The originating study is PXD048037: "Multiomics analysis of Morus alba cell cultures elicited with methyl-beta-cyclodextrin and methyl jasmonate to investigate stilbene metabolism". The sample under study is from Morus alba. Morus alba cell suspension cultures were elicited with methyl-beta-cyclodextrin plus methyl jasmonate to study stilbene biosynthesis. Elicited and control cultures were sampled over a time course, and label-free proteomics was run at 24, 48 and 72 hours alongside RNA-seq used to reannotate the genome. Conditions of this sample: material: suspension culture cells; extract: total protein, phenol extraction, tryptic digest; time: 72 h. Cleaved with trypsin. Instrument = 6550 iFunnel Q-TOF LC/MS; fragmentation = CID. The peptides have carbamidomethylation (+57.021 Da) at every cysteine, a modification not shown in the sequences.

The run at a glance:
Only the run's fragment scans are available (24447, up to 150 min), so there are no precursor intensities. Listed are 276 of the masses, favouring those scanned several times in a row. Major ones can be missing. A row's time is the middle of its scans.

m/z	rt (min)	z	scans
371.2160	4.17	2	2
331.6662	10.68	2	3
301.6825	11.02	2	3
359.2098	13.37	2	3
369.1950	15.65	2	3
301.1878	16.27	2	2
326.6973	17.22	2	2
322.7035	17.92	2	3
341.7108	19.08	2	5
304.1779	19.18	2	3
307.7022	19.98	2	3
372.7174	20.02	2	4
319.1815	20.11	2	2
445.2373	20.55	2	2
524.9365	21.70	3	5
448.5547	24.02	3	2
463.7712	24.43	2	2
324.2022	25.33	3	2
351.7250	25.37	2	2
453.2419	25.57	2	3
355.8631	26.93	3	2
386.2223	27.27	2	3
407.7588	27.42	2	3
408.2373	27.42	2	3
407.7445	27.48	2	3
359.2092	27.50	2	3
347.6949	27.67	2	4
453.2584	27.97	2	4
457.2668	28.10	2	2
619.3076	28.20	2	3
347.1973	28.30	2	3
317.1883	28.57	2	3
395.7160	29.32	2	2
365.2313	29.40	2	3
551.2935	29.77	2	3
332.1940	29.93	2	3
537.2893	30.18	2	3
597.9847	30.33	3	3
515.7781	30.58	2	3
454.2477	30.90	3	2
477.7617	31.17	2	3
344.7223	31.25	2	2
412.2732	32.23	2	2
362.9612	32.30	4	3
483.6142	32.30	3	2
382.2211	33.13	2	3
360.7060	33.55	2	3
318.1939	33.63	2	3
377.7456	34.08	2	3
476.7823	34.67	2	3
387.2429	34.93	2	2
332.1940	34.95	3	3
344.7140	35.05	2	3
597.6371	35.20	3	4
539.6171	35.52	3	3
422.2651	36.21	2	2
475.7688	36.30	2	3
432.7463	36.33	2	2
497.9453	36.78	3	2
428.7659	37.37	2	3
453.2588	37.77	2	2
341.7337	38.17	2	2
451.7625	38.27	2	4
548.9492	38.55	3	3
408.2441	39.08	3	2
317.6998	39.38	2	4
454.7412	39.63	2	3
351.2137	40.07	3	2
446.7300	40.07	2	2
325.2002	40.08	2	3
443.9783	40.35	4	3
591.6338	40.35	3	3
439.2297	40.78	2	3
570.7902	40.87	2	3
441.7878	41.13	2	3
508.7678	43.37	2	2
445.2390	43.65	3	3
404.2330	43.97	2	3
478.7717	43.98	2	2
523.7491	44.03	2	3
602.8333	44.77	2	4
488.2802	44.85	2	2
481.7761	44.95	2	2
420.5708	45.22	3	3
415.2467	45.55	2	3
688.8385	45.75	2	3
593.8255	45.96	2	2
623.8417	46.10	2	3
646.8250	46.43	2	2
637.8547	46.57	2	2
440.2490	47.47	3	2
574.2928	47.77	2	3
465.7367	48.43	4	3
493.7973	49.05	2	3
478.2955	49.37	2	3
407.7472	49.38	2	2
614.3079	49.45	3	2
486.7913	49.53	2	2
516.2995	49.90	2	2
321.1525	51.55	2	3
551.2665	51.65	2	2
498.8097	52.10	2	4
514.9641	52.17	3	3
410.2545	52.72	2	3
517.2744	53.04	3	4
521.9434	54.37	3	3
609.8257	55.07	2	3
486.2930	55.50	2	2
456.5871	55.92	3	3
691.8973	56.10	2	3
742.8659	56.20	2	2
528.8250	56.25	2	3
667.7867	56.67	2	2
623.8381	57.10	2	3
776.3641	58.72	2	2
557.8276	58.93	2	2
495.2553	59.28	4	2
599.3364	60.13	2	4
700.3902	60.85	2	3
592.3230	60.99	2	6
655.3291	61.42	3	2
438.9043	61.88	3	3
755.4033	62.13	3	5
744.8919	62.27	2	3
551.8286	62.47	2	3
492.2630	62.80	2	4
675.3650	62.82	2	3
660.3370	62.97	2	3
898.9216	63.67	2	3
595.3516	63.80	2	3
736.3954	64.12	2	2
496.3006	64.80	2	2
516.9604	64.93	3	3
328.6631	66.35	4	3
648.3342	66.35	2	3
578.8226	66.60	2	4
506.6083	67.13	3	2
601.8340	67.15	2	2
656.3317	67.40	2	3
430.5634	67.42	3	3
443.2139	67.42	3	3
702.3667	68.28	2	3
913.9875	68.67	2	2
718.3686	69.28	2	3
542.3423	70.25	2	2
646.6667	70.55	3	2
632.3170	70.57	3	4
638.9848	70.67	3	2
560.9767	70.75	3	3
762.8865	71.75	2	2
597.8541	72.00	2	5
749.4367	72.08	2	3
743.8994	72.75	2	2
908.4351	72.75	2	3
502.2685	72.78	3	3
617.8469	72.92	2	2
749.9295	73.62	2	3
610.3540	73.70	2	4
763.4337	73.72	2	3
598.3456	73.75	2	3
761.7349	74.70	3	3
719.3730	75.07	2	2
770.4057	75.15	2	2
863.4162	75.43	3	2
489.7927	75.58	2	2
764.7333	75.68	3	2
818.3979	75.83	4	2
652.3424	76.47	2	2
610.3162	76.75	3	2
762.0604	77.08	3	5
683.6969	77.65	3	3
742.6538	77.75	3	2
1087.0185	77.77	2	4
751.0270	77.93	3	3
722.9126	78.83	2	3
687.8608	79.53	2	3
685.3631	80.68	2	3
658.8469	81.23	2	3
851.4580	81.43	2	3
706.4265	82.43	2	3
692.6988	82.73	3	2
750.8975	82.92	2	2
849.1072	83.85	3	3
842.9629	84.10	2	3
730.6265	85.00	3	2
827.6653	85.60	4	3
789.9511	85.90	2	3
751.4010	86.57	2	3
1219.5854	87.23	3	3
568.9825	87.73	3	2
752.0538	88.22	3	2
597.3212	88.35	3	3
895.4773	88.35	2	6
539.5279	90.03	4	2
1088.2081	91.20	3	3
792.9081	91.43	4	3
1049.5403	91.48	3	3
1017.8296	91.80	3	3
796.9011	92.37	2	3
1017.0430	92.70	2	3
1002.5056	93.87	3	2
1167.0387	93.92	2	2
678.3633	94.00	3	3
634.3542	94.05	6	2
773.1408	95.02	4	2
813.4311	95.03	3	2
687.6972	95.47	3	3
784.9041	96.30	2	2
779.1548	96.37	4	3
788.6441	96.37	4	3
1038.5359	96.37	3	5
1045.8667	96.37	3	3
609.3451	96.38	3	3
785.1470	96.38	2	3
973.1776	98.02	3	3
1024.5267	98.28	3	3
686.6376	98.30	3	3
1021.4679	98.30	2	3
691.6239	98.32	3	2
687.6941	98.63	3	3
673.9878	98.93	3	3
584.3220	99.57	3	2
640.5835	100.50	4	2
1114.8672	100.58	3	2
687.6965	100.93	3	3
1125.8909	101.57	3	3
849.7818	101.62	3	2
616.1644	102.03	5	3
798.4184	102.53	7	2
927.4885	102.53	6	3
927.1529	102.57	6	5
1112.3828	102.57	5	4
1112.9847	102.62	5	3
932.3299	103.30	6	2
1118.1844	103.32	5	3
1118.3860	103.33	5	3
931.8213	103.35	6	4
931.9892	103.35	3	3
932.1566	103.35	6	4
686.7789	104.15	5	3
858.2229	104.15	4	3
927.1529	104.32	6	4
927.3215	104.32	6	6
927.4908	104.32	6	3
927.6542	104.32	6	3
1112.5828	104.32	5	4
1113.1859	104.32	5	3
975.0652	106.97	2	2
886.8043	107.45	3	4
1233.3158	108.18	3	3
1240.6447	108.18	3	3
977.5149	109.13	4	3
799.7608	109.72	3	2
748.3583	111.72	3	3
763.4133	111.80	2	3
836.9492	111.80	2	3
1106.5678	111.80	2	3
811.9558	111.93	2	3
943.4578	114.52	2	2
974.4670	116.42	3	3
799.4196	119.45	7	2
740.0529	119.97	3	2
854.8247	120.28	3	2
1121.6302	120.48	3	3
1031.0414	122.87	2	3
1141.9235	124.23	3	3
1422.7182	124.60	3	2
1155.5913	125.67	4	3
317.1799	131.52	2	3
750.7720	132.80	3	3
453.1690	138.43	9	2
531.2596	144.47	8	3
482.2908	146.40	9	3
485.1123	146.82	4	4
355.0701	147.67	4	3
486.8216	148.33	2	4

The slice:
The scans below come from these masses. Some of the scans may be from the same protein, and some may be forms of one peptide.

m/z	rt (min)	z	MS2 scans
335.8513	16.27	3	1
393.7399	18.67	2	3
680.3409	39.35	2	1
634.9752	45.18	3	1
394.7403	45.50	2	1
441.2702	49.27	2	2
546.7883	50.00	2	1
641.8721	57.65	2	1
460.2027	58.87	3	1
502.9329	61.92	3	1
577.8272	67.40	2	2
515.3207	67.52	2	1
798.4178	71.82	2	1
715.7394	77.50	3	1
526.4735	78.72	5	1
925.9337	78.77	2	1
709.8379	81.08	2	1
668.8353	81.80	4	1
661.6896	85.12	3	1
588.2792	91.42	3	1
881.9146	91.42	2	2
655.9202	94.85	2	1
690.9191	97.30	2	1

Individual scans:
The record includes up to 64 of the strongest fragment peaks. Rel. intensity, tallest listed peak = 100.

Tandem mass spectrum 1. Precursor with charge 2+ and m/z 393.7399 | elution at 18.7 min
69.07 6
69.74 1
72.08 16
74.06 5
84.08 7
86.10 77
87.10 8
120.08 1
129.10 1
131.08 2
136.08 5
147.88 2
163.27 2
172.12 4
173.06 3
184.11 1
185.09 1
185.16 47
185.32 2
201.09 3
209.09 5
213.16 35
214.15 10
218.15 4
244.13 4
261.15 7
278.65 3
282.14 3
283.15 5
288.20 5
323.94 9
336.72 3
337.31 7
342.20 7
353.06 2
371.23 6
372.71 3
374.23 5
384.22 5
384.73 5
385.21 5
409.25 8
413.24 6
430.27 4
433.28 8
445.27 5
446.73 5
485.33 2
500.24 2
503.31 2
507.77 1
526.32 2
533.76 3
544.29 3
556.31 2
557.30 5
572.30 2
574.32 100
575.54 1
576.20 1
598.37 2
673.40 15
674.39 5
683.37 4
Ions assigned: y2 +NK = 261.15, y3 +I = 374.23, y4 +A = 445.27, y5 +E = 574.32, y6 +V = 673.40, b2 +IV = 213.16, b3 +E = 342.20, b4 +A = 413.24, b5 +I = 526.32, y1-18 = 129.10, y2-17 = 244.13, y5-18 = 556.31, y5-17 = 557.30, a2 = 185.16, precursor-18^2 = 384.73, internal EA = 201.09, Imm-V = 72.08, Imm-L/I = 86.10
Top candidate: IVEAINK
Probability: 95%
Also possible: none in contention
From: Band 7 domain-containing protein (L484_001583, W9QC73, Morus notabilis)

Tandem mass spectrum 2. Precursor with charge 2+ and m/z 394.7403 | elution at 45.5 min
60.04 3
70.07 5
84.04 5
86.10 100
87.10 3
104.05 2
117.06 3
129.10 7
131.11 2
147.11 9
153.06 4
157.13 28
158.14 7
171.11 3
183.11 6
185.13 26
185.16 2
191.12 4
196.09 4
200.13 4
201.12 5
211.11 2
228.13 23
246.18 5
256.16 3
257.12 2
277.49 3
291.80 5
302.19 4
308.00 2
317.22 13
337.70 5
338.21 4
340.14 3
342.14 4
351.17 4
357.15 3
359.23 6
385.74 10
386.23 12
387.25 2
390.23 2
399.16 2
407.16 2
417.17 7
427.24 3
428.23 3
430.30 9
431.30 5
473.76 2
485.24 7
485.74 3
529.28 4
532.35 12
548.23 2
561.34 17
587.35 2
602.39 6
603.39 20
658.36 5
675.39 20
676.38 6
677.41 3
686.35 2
Ions assigned: y1 +K = 147.11, y3 +GI = 317.22, y4 +I = 430.30, y5 +M = 561.34, b2 +LN = 228.13, b5 +MIG = 529.28, y1-18 = 129.10, y6-17 = 658.36, b2-17 = 211.11, precursor-17^2 = 386.23, internal IG = 171.11, Imm-L/I = 86.10, Imm-M = 104.05
Top candidate: LNMIGIK
Probability: 99%
Also possible: none in contention
From: T-complex protein 1 subunit eta (L484_018697, W9S7B2, Morus notabilis)

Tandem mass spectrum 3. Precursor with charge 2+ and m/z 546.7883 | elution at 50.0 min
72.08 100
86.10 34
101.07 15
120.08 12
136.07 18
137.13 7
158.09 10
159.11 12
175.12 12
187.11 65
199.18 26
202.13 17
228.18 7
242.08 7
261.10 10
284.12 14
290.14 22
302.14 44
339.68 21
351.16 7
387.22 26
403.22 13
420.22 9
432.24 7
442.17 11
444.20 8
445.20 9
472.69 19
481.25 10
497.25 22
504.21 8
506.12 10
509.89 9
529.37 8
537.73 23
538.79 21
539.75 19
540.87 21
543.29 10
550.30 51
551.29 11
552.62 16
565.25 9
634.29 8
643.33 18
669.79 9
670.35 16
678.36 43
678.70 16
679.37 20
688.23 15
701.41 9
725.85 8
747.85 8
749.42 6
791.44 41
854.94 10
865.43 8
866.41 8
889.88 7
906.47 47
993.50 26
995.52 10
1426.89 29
Ions assigned: y1 +R = 175.12, y2 +D = 290.14, y3 +L = 403.22, y4 +F = 550.30, y5 +Q = 678.36, y5^2 = 339.68, y6 +I = 791.44, y7 +D = 906.47, y8 +S = 993.50, y8^2 = 497.25, b2 +VS = 187.11, b3 +D = 302.14, b5 +IQ = 543.29, y6-18^2 = 387.22, b3-18 = 284.12, a2 = 159.11, Imm-V = 72.08, Imm-L/I = 86.10, Imm-Q = 101.07, Imm-F = 120.08
Top candidate: VSDIQFLDR
Probability: 99%
Also possible: none in contention
From: Protein TOC75-3 (L484_025292, W9S4Z7, Morus notabilis)

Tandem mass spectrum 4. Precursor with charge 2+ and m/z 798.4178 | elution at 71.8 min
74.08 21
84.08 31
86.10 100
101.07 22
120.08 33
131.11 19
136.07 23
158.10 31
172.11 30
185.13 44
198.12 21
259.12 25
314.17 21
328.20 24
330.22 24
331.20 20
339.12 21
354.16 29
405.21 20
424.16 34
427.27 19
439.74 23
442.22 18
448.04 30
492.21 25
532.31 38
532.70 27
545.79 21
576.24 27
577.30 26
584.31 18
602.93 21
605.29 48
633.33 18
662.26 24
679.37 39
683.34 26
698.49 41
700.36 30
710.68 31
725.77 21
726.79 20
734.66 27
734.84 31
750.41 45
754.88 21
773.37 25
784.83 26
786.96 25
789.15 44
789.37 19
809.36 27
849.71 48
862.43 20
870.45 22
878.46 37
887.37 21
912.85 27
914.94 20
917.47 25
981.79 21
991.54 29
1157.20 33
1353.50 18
Ions assigned: y5 = 532.31, y6 +F = 679.37, y7 +A = 750.41, y8 +Q = 878.46, y8^2 = 439.74, y9 +I = 991.54, b2 +IA = 185.13, b3 +E = 314.17, b5 +QY = 605.29, b8 +IQA = 917.47, y11-17^2 = 633.33, b6-18 = 700.36, a5 = 577.30, internal QYI = 405.21, internal AEQY = 492.21, Imm-K-17 = 84.08, Imm-L/I = 86.10, Imm-Q = 101.07, Imm-F = 120.08, Imm-Y = 136.07
Top candidate: IAEQYIQAFSNIAK
Probability: 90%
Also possible: none in contention
From: Band 7 domain-containing protein (L484_001583, W9QC73, Morus notabilis)

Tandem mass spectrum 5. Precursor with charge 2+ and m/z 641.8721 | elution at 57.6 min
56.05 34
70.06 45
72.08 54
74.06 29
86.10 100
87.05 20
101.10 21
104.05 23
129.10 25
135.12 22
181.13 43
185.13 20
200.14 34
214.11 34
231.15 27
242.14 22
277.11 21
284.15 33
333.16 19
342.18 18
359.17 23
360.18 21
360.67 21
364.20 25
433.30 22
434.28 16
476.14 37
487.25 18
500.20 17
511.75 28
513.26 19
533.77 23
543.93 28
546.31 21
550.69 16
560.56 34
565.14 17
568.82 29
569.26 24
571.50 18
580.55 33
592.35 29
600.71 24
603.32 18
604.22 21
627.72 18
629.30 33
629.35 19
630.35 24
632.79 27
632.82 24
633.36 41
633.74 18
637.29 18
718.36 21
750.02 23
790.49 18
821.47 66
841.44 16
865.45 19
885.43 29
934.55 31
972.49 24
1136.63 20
Ions assigned: y7 = 821.47, y8 +I = 934.55, b10 = 1136.63, b10^2 = 568.82, y1-18 = 129.10, precursor-17^2 = 633.36, Imm-P = 70.06, Imm-T = 74.06, Imm-L/I = 86.10
Top candidate: KGYIPLSTYLK
Probability: 90%
Also possible: none in contention
From: 60S ribosomal protein L21-2 (L484_007317, W9RQ16, Morus notabilis)

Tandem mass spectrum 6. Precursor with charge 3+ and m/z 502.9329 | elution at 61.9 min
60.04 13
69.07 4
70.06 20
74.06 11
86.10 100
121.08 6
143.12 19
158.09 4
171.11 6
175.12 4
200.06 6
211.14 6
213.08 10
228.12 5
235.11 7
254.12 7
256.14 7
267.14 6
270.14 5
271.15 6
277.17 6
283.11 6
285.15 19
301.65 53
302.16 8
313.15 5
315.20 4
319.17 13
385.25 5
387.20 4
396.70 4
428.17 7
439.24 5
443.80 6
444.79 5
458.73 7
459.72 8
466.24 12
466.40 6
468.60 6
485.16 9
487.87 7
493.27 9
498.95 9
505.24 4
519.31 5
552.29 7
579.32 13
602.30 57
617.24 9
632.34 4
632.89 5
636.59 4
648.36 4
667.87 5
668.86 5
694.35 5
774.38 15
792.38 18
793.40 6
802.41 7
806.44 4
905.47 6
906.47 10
Ions assigned: y1 +R = 175.12, y3 +SG = 319.17, y4 +W = 505.24, y5 +P = 602.30, y5^2 = 301.65, y7 +SL = 802.41, b4 = 493.27, b7 +PDS = 792.38, b7^2 = 396.70, b8 +L = 905.47, b7-18 = 774.38, internal LP = 211.14, Imm-S = 60.04, Imm-P = 70.06, Imm-L/I = 86.10
Top candidate: HLLEPDSLPWSGR
Probability: 90%
Also possible: none in contention
From: UDP-glucuronate decarboxylase (L484_014097, W9RBY6, Morus notabilis)

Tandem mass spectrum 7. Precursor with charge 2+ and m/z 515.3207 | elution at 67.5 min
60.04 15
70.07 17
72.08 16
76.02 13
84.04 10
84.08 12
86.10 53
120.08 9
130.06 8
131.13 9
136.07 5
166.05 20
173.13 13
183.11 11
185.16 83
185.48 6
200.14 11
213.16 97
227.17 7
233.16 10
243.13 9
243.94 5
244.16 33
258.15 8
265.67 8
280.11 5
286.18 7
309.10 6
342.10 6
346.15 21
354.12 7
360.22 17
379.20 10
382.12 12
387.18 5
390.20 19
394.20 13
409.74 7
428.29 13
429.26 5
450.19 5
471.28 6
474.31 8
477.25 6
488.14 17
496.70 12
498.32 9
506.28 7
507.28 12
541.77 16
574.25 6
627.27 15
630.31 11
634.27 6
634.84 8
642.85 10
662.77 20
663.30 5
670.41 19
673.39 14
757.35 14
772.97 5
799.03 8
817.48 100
Ions assigned: y2 +PK = 244.16, y4 +AI = 428.29, y6 +IE = 670.41, y7 +F = 817.48, b2 +VI = 213.16, b3 +F = 360.22, b6 +IEA = 673.39, a2 = 185.16, internal IE = 243.13, Imm-P = 70.07, Imm-V = 72.08, Imm-E-18 = 84.04, Imm-L/I = 86.10, Imm-F = 120.08
Top candidate: VIFIEAIPK
Probability: 95%
Also possible: none in contention
From: 4-coumarate--CoA ligase (L484_001358, W9SE26, Morus notabilis)

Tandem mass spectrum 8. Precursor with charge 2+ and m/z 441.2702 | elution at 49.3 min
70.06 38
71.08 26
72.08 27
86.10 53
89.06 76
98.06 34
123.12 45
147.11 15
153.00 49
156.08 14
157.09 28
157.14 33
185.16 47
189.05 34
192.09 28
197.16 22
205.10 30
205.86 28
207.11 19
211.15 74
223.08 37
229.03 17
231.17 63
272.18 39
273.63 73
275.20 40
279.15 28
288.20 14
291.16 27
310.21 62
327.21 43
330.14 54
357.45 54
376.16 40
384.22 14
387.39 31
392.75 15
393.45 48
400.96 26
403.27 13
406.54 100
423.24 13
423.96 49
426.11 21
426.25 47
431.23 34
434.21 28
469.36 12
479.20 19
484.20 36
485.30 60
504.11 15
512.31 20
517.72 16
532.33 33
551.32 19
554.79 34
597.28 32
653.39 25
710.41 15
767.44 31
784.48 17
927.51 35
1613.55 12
Ions assigned: no ion series assigned
Top candidate: no peptide assigned

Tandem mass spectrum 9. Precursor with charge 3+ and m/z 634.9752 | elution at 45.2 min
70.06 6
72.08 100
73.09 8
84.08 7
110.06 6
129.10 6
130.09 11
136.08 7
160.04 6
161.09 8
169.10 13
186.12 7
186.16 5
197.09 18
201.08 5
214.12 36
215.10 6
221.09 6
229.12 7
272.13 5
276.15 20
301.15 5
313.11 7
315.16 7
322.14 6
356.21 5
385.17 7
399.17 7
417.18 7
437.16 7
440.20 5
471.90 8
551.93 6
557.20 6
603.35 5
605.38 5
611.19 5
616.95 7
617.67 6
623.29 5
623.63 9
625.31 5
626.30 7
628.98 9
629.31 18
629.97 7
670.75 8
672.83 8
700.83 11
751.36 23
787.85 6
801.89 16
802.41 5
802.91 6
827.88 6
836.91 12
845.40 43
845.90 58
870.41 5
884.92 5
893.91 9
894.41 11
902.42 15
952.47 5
Ions assigned: y2 +EK = 276.15, y7 = 952.47, y11^2 = 700.83, y12^2 +T = 751.36, y13^2 +T = 801.89, y14^2 +S = 845.40, y15^2 +N = 902.42, b2 +VN = 214.12, b3 +S = 301.15, y1-18 = 129.10, y15-17^2 = 893.91, b2-17 = 197.09, b4-17 = 385.17, b15-17^2 = 870.41, a2 = 186.12, precursor-18^3 = 628.98, precursor-17^3 = 629.31, internal ID = 229.12, internal TGY = 322.14, Imm-V = 72.08, Imm-K-17 = 84.08, Imm-Y = 136.08, y14^2+i = 845.90, y15-17^2+i = 894.41
Top candidate: VNSTTGYIDYDRLEEK
Probability: 90%
Also possible: none in contention
From: Serine hydroxymethyltransferase (L484_026837, W9RUJ2, Morus notabilis)

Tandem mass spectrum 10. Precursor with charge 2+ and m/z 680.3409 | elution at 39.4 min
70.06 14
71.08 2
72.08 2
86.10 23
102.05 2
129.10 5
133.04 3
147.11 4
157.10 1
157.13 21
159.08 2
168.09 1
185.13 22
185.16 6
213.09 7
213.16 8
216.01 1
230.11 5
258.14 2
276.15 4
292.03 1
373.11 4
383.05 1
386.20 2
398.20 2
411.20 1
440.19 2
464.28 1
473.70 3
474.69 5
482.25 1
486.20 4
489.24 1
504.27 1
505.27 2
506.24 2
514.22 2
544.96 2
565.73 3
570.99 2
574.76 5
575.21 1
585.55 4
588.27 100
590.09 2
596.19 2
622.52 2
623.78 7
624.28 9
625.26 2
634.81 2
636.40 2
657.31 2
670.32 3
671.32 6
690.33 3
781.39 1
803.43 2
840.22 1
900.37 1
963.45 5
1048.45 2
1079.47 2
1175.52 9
Ions assigned: y1 +K = 147.11, y4 +YYD = 588.27, y8 = 1048.45, b2 +LV = 213.16, a2 = 185.16, precursor-18^2 = 671.32, Imm-V = 72.08, Imm-L/I = 86.10
Top candidate: LVVTQACYYDK
Probability: 65%
Also possible: none in contention
From: 4-coumarate--CoA ligase (L484_001358, W9SE26, Morus notabilis), if the peptide is right
Apparently also in the isolation window: IAPDCIGEEVEK (2+), giving b2 = 185.13, y2 = 276.15, y4 = 504.27, b6 = 670.32, y6 = 690.33, y8 = 963.45, y10 = 1175.52

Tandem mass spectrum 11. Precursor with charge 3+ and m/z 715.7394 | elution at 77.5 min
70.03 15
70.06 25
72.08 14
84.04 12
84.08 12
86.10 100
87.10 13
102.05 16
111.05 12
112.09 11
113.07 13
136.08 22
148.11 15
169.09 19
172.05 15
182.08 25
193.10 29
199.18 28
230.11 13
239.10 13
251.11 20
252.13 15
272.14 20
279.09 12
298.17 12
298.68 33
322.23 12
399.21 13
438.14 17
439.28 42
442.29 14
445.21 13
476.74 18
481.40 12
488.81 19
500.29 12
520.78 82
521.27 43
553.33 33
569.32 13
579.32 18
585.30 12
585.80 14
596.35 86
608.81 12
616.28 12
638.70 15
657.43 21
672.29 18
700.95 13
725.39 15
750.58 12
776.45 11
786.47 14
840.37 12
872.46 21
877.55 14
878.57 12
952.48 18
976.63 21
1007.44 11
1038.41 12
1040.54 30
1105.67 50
Ions assigned: y6 = 596.35, y6^2 = 298.68, y7 +E = 725.39, y8 +F = 872.46, y10 +PA = 1040.54, y10^2 = 520.78, y11^2 +E = 585.30, b8 = 877.55, b8^2 = 439.28, b9 +V = 976.63, b9^2 = 488.81, b10 +E = 1105.67, b10^2 = 553.33, y6-17 = 579.32, a2 = 199.18, internal PGP = 252.13, internal EPAF = 445.21, Imm-P = 70.06, Imm-V = 72.08, Imm-E-18 = 84.04, Imm-L/I = 86.10, Imm-R-17 = 112.09
Top candidate: LLLRPGNLVEPAFEPGPGLR
Probability: 90%
Also possible: none in contention
From: NEDD8-activating enzyme E1 catalytic subunit (L484_007346, W9QV23, Morus notabilis)

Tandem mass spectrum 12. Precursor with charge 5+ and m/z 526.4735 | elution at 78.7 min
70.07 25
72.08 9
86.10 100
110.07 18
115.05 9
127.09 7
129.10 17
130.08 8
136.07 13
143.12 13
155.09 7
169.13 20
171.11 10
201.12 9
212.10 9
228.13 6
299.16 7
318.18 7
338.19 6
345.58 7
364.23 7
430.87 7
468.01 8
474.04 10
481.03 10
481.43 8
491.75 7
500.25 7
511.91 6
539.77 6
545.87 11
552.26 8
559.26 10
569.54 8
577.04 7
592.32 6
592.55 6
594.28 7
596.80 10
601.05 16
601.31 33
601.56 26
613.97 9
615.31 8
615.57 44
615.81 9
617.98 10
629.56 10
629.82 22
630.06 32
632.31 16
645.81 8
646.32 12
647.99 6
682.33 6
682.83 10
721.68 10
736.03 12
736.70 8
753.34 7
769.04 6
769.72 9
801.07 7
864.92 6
Ions assigned: y3 +GNK = 318.18, y5 +FE = 594.28, y9^2 = 539.77, y11^2 +PD = 645.81, y11^3 = 430.87, y21^3 = 801.07, b2 +LG = 171.11, b3 +G = 228.13, y1-18 = 129.10, b12-18^2 = 592.32, a2 = 143.12, internal ILH = 364.23, Imm-P = 70.07, Imm-V = 72.08, Imm-L/I = 86.10, Imm-H = 110.07, y11^2+i = 646.32
Top candidate: LGGPVDILHLDAHPDIYHAFEGNK
Probability: 90%
Also possible: none in contention
From: arginase (L484_025588, W9RJ66, Morus notabilis)

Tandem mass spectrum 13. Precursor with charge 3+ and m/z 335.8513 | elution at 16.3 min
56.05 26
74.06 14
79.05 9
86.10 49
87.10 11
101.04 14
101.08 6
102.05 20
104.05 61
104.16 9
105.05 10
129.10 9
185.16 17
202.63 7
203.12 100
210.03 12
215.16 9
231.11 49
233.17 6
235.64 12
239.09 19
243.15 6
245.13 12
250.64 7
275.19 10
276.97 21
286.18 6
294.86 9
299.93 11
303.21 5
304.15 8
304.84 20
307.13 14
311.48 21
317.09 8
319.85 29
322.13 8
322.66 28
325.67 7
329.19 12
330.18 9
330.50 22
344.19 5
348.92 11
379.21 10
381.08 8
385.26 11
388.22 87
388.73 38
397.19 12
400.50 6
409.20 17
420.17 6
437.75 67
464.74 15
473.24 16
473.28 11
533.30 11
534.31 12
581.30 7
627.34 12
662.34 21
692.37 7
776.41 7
Ions assigned: y3^2 +TKR = 202.63, y4 +E = 533.30, y5 +E = 662.34, y6^2 +I = 388.22, y7^2 +V = 437.75, b2 +MV = 231.11, b4 +IE = 473.24, y2-17 = 286.18, y6-18^2 = 379.21, a2 = 203.12, precursor-17^3 = 330.18, Imm-T = 74.06, Imm-L/I = 86.10, Imm-M = 104.05
Top candidate: MVIEETKR
Probability: 98%
Also possible: none in contention
From: T-complex protein 1 subunit epsilon (L484_027635, W9RKH7, Morus notabilis)

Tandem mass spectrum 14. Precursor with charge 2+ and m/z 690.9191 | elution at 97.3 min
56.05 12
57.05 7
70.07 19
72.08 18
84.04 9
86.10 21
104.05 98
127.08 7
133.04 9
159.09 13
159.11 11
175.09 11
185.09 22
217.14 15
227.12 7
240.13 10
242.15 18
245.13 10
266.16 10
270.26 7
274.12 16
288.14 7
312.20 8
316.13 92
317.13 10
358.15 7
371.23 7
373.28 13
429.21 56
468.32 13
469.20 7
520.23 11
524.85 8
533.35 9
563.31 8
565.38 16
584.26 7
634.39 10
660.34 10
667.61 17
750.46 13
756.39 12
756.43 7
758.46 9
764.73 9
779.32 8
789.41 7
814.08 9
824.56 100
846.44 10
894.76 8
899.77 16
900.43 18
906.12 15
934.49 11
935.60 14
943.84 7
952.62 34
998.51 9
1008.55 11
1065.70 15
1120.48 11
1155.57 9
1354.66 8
Ions assigned: y3 +LLK = 373.28, y7 = 824.56, y8 +Q = 952.62, y9 +L = 1065.70, y9^2 = 533.35, y11^2 +AM = 634.39, b2 +[Acetyl]-AA = 185.09, b3 +M = 316.13, b4 +L = 429.21, b9 = 1008.55, y8-17 = 935.60, y9-17^2 = 524.85, a3 = 288.14, internal LQ = 242.15, internal QIIL = 468.32, Imm-P = 70.07, Imm-Q-17 = 84.04, Imm-L/I = 86.10, Imm-M = 104.05
Top candidate: [Acetyl]-AAMLQPQIILLK
Probability: 99%
Also possible: none in contention
From: T-complex protein 1 subunit eta (L484_018697, W9S7B2, Morus notabilis)

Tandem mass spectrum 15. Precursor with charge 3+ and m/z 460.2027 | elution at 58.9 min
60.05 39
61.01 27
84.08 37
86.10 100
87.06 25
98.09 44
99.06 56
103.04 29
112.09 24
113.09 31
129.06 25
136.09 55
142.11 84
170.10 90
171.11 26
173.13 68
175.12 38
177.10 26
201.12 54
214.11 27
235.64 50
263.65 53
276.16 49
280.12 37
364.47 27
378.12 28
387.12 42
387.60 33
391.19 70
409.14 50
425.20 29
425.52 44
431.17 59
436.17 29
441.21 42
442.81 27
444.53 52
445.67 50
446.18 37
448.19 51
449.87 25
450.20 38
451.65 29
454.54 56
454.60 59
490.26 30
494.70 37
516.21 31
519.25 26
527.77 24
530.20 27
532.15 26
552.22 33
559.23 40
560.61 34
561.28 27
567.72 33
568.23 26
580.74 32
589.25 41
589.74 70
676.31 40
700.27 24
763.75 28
Ions assigned: no ion series assigned
Top candidate: no confident match

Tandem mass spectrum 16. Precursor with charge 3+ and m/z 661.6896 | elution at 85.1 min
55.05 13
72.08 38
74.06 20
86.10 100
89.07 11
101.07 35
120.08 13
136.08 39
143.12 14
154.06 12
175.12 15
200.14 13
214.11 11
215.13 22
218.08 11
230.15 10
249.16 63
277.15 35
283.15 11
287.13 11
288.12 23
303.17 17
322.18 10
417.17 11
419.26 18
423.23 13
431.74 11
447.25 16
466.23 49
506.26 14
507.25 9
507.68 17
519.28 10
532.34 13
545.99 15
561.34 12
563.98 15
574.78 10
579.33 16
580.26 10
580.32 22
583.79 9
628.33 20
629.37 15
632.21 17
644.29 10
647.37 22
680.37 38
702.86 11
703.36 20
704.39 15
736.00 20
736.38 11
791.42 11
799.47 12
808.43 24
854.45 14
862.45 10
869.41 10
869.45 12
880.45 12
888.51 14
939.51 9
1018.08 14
Ions assigned: y1 +R = 175.12, y2 +Q = 303.17, y3 +Y = 466.23, y4 +L = 579.33, y5 +T = 680.37, y6 +Q = 808.43, y10^2 = 583.79, b2 +LY = 277.15, b4 +LG = 447.25, b6 +LS = 647.37, b7 +G = 704.39, b9 +LA = 888.51, y6-17 = 791.42, y7-17 = 862.45, y10-18^2 = 574.78, y13-18^2 = 703.36, b6-18 = 629.37, b8-18 = 799.47, a2 = 249.16, a4 = 419.26, internal ATD = 288.12, Imm-T = 74.06, Imm-L/I = 86.10, Imm-Q = 101.07, Imm-Y = 136.08
Top candidate: LYLGLSGLATDAQTLYQR
Probability: 99%
Also possible: none in contention
From: Proteasome subunit beta type-3-A (L484_013374, W9QYY7, Morus notabilis)

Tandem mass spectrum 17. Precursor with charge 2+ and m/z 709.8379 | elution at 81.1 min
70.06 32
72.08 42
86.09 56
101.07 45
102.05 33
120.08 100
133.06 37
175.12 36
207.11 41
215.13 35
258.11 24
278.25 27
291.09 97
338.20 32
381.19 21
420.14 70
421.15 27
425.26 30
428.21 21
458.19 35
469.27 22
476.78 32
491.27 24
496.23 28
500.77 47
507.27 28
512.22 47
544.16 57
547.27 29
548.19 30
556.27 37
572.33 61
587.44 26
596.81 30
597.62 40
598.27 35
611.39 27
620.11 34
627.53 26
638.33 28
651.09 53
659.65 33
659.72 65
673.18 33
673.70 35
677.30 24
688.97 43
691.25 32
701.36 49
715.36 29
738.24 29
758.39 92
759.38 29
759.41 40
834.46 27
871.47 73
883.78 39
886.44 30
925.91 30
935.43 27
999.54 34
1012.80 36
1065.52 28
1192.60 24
Ions assigned: y1 +R = 175.12, y3 +LH = 425.26, y4 +F = 572.33, y5 +E = 701.36, y6 +G = 758.39, y7 +I = 871.47, y8 +Q = 999.54, y10^2 +FE = 638.33, b2 +[Formyl]-DF = 291.09, b3 +E = 420.14, b4 +Q = 548.19, y8-18^2 = 491.27, y9-17^2 = 556.27, internal EQIG = 428.21, Imm-L/I = 86.09, Imm-F = 120.08
Top candidate: [Formyl]-DFEQIGEFLHR
Probability: 85%
Also possible: none in contention
From: Serine hydroxymethyltransferase (L484_026837, W9RUJ2, Morus notabilis)

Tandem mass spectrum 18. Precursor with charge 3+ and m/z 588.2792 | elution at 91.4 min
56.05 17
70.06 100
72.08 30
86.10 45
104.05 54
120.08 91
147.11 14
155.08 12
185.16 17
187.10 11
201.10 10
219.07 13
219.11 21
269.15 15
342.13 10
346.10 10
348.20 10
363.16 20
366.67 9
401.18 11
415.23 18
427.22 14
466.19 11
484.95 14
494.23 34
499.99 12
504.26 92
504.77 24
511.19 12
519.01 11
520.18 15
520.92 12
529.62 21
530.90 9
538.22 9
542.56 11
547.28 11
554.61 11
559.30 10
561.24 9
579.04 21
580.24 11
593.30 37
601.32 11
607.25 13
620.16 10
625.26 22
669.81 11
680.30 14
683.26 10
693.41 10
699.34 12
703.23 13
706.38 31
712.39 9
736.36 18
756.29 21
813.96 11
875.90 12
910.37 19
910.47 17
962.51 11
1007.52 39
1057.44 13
Ions assigned: y1 +K = 147.11, y4 +SEM = 494.23, y5 +V = 593.30, y6 +L = 706.38, y7^2 +F = 427.22, y8 +G = 910.47, y9 +P = 1007.52, y9^2 = 504.26, b2 +FA = 219.11, b4 +GS = 363.16, b6 +FD = 625.26, b7 +M = 756.29, b9 +PG = 910.37, b10 +F = 1057.44, b2-18 = 201.10, b6-18 = 607.25, internal PG = 155.08, Imm-P = 70.06, Imm-V = 72.08, Imm-L/I = 86.10, Imm-M = 104.05, Imm-F = 120.08
Top candidate: FAGSFDMPGFLVSEMK
Probability: 99%
Also possible: none in contention
From: Serine hydroxymethyltransferase (L484_026837, W9RUJ2, Morus notabilis)

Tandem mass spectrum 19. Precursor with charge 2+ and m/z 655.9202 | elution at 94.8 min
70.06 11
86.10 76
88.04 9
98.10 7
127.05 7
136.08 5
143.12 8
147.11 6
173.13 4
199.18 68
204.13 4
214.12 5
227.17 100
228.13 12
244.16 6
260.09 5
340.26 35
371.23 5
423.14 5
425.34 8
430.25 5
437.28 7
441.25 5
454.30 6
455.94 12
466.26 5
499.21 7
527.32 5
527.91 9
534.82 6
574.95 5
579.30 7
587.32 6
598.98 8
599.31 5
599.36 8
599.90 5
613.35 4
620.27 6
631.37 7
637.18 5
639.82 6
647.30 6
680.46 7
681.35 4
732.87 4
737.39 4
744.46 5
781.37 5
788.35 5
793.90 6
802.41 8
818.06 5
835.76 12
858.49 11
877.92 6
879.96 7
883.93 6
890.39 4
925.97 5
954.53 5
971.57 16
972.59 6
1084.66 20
Ions assigned: y1 +K = 147.11, y5 = 631.37, y6 +I = 744.46, y7 +N = 858.49, y8 +L = 971.57, y9 +L = 1084.66, b2 +IL = 227.17, b3 +L = 340.26, b6 +LNI = 680.46, y3-18 = 371.23, y5-18 = 613.35, a2 = 199.18, internal LN = 228.13, Imm-L/I = 86.10
Top candidate: ILLLNIELELK
Probability: 99%
Also possible: none in contention
From: T-complex protein 1 subunit eta (L484_018697, W9S7B2, Morus notabilis)

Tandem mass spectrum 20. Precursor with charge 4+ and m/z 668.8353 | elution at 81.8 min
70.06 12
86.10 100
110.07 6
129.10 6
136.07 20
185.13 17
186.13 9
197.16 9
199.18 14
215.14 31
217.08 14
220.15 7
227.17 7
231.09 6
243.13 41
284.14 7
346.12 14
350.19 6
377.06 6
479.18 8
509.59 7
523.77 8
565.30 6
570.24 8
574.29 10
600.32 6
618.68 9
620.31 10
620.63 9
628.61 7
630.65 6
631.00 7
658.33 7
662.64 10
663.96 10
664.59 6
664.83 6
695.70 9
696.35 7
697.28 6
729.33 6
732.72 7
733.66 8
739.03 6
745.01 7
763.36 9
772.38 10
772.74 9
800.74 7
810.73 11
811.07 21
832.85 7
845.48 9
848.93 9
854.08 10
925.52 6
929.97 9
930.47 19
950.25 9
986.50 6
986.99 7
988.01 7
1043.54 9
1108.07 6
Ions assigned: y5 = 600.32, y16^2 = 929.97, y16^3 = 620.31, y17^2 +I = 986.50, y18^3 +L = 695.70, y20^3 +TE = 772.38, y21^3 +D = 810.73, b2 +LE = 243.13, y1-18 = 129.10, b5-18 = 570.24, a2 = 215.14, precursor-17^4 = 664.59, internal DT = 217.08, internal TE = 231.09, internal EDT = 346.12, Imm-P = 70.06, Imm-L/I = 86.10, Imm-H = 110.07, Imm-Y = 136.07, y21^3+i = 811.07, y16^2+i = 930.47
Top candidate: LEDTELIYGILVDKDMSHPQMPK
Probability: 90%
Also possible: none in contention
From: T-complex protein 1 subunit epsilon (L484_027635, W9RKH7, Morus notabilis)

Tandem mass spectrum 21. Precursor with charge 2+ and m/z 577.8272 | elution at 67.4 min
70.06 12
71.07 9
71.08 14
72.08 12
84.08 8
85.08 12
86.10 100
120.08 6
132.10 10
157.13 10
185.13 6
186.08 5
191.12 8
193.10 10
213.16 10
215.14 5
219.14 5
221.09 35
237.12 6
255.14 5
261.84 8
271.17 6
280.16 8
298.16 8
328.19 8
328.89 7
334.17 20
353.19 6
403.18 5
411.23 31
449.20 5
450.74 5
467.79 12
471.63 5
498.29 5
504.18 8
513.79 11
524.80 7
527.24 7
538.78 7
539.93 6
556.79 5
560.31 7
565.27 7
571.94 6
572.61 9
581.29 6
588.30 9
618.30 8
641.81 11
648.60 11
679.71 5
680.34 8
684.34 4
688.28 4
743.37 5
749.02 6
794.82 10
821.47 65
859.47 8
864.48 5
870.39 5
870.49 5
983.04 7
Ions assigned: y7 = 821.47, y7^2 = 411.23, y8^2 +I = 467.79, b2 +GY = 221.09, b3 +I = 334.17, a2 = 193.10, Imm-P = 70.06, Imm-K-17 = 84.08, Imm-L/I = 86.10
Top candidate: GYIPLSTYLK
Probability: 60%
Also possible: none in contention
From: 60S ribosomal protein L21-2 (L484_007317, W9RQ16, Morus notabilis), if the peptide is right

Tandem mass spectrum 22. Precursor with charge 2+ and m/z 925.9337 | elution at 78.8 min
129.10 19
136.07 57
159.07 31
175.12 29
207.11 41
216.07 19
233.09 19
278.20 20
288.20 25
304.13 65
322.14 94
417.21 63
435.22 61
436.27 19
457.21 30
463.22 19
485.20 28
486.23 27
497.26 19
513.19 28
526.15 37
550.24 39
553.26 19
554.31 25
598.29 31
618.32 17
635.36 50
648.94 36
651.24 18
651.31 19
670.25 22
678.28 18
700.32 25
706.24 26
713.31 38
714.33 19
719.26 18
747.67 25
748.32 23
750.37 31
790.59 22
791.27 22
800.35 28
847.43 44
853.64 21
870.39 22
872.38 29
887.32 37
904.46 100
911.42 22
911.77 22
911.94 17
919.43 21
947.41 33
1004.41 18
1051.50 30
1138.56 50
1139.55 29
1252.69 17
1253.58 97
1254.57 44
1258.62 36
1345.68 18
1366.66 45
Ions assigned: y1 +R = 175.12, y2 +L = 288.20, y5 +EAF = 635.36, y6 +D = 750.37, y7 +P = 847.43, y8 +G = 904.46, y9 +F = 1051.50, y10 +S = 1138.56, y11 +D = 1253.58, y12 +L = 1366.66, b3 +YSA = 322.14, b4 +Y = 485.20, b5 +L = 598.29, b6 +D = 713.31, b7 +S = 800.35, b8 +F = 947.41, y5-17 = 618.32, b2-18 = 233.09, b3-18 = 304.13, internal SA = 159.07, Imm-Y = 136.07
Top candidate: YSAYLDSFGPDEAFLR
Probability: 99%
Also possible: none in contention
From: Succinate dehydrogenase subunit 5 (L484_003374, W9QQ76, Morus notabilis)

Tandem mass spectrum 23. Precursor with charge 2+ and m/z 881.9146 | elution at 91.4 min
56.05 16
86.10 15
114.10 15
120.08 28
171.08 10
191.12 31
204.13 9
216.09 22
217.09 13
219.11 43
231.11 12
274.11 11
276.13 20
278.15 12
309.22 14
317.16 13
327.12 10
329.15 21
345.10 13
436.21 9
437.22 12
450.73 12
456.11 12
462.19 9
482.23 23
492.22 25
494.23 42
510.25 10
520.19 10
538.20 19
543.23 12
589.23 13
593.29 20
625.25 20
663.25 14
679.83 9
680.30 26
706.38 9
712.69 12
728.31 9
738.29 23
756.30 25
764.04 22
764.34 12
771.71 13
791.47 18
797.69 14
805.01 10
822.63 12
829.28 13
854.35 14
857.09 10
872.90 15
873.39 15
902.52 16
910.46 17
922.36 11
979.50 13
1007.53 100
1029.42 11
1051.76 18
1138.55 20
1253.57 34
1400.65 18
Same neutral mass as scan 18, at another charge and at about the same time. Shared peaks include scan 18's b2, b6, b7, y4, y5, y6, y8 and y9.
Ions assigned: y2 +MK = 278.15, y4 +SE = 494.23, y5 +V = 593.29, y6 +L = 706.38, y8 +GF = 910.46, y9 +P = 1007.53, y10 +M = 1138.55, y11 +D = 1253.57, y12 +F = 1400.65, b2 +FA = 219.11, b3 +G = 276.13, b6 +SFD = 625.25, b7 +M = 756.30, y14-17^2 = 764.34, b5-18 = 492.22, b7-18 = 738.29, a2 = 191.12, a7 = 728.31, precursor-18^2 = 872.90, precursor-17^2 = 873.39, Imm-L/I = 86.10, Imm-F = 120.08
Top candidate: FAGSFDMPGFLVSEMK
Probability: 99%
Also possible: none in contention
From: Serine hydroxymethyltransferase (L484_026837, W9RUJ2, Morus notabilis)

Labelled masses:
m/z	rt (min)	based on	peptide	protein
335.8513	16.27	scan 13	MVIEETKR	T-complex protein 1 subunit epsilon (W9RKH7)
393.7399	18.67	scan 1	IVEAINK	Band 7 domain-containing protein (W9QC73)
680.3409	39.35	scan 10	LVVTQACYYDK (uncertain)	4-coumarate--CoA ligase (W9SE26), if the peptide is right
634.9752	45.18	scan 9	VNSTTGYIDYDRLEEK	Serine hydroxymethyltransferase (W9RUJ2)
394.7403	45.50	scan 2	LNMIGIK	T-complex protein 1 subunit eta (W9S7B2)
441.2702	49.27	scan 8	unknown	-
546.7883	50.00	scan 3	VSDIQFLDR	Protein TOC75-3 (W9S4Z7)
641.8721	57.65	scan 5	KGYIPLSTYLK	60S ribosomal protein L21-2 (W9RQ16)
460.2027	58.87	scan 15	unknown	-
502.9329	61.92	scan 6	HLLEPDSLPWSGR	UDP-glucuronate decarboxylase (W9RBY6)
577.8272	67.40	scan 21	GYIPLSTYLK (uncertain)	60S ribosomal protein L21-2 (W9RQ16), if the peptide is right
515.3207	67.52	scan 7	VIFIEAIPK	4-coumarate--CoA ligase (W9SE26)
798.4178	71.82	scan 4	IAEQYIQAFSNIAK	Band 7 domain-containing protein (W9QC73)
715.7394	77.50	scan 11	LLLRPGNLVEPAFEPGPGLR	NEDD8-activating enzyme E1 catalytic subunit (W9QV23)
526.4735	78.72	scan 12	LGGPVDILHLDAHPDIYHAFEGNK	arginase (W9RJ66)
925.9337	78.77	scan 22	YSAYLDSFGPDEAFLR	Succinate dehydrogenase subunit 5 (W9QQ76)
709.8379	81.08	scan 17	[Formyl]-DFEQIGEFLHR	Serine hydroxymethyltransferase (W9RUJ2)
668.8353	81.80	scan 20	LEDTELIYGILVDKDMSHPQMPK	T-complex protein 1 subunit epsilon (W9RKH7)
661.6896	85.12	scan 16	LYLGLSGLATDAQTLYQR	Proteasome subunit beta type-3-A (W9QYY7)
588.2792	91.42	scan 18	FAGSFDMPGFLVSEMK	Serine hydroxymethyltransferase (W9RUJ2)
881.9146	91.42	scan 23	FAGSFDMPGFLVSEMK	Serine hydroxymethyltransferase (W9RUJ2)
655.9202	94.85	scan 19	ILLLNIELELK	T-complex protein 1 subunit eta (W9S7B2)
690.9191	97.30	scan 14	[Acetyl]-AAMLQPQIILLK	T-complex protein 1 subunit eta (W9S7B2)

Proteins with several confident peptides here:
- Scans 1 and 4: 2 peptides of Band 7 domain-containing protein (L484_001583, W9QC73, Morus notabilis). These scans cover residues 222-228 and 357-370 of its 459 residues.
- Scans 2, 14 and 19: 3 peptides of T-complex protein 1 subunit eta (L484_018697, W9S7B2, Morus notabilis). These scans cover residues 2-13, 244-250 and 289-299 of its 636 residues.
- Scans 9, 17, 18 and 23: 3 peptides of Serine hydroxymethyltransferase (L484_026837, W9RUJ2, Morus notabilis). These scans cover residues 161-176, 404-414 and 453-468 of its 471 residues.
- Scans 13 and 20: 2 peptides of T-complex protein 1 subunit epsilon (L484_027635, W9RKH7, Morus notabilis). These scans cover residues 215-237 and 404-411 of its 550 residues.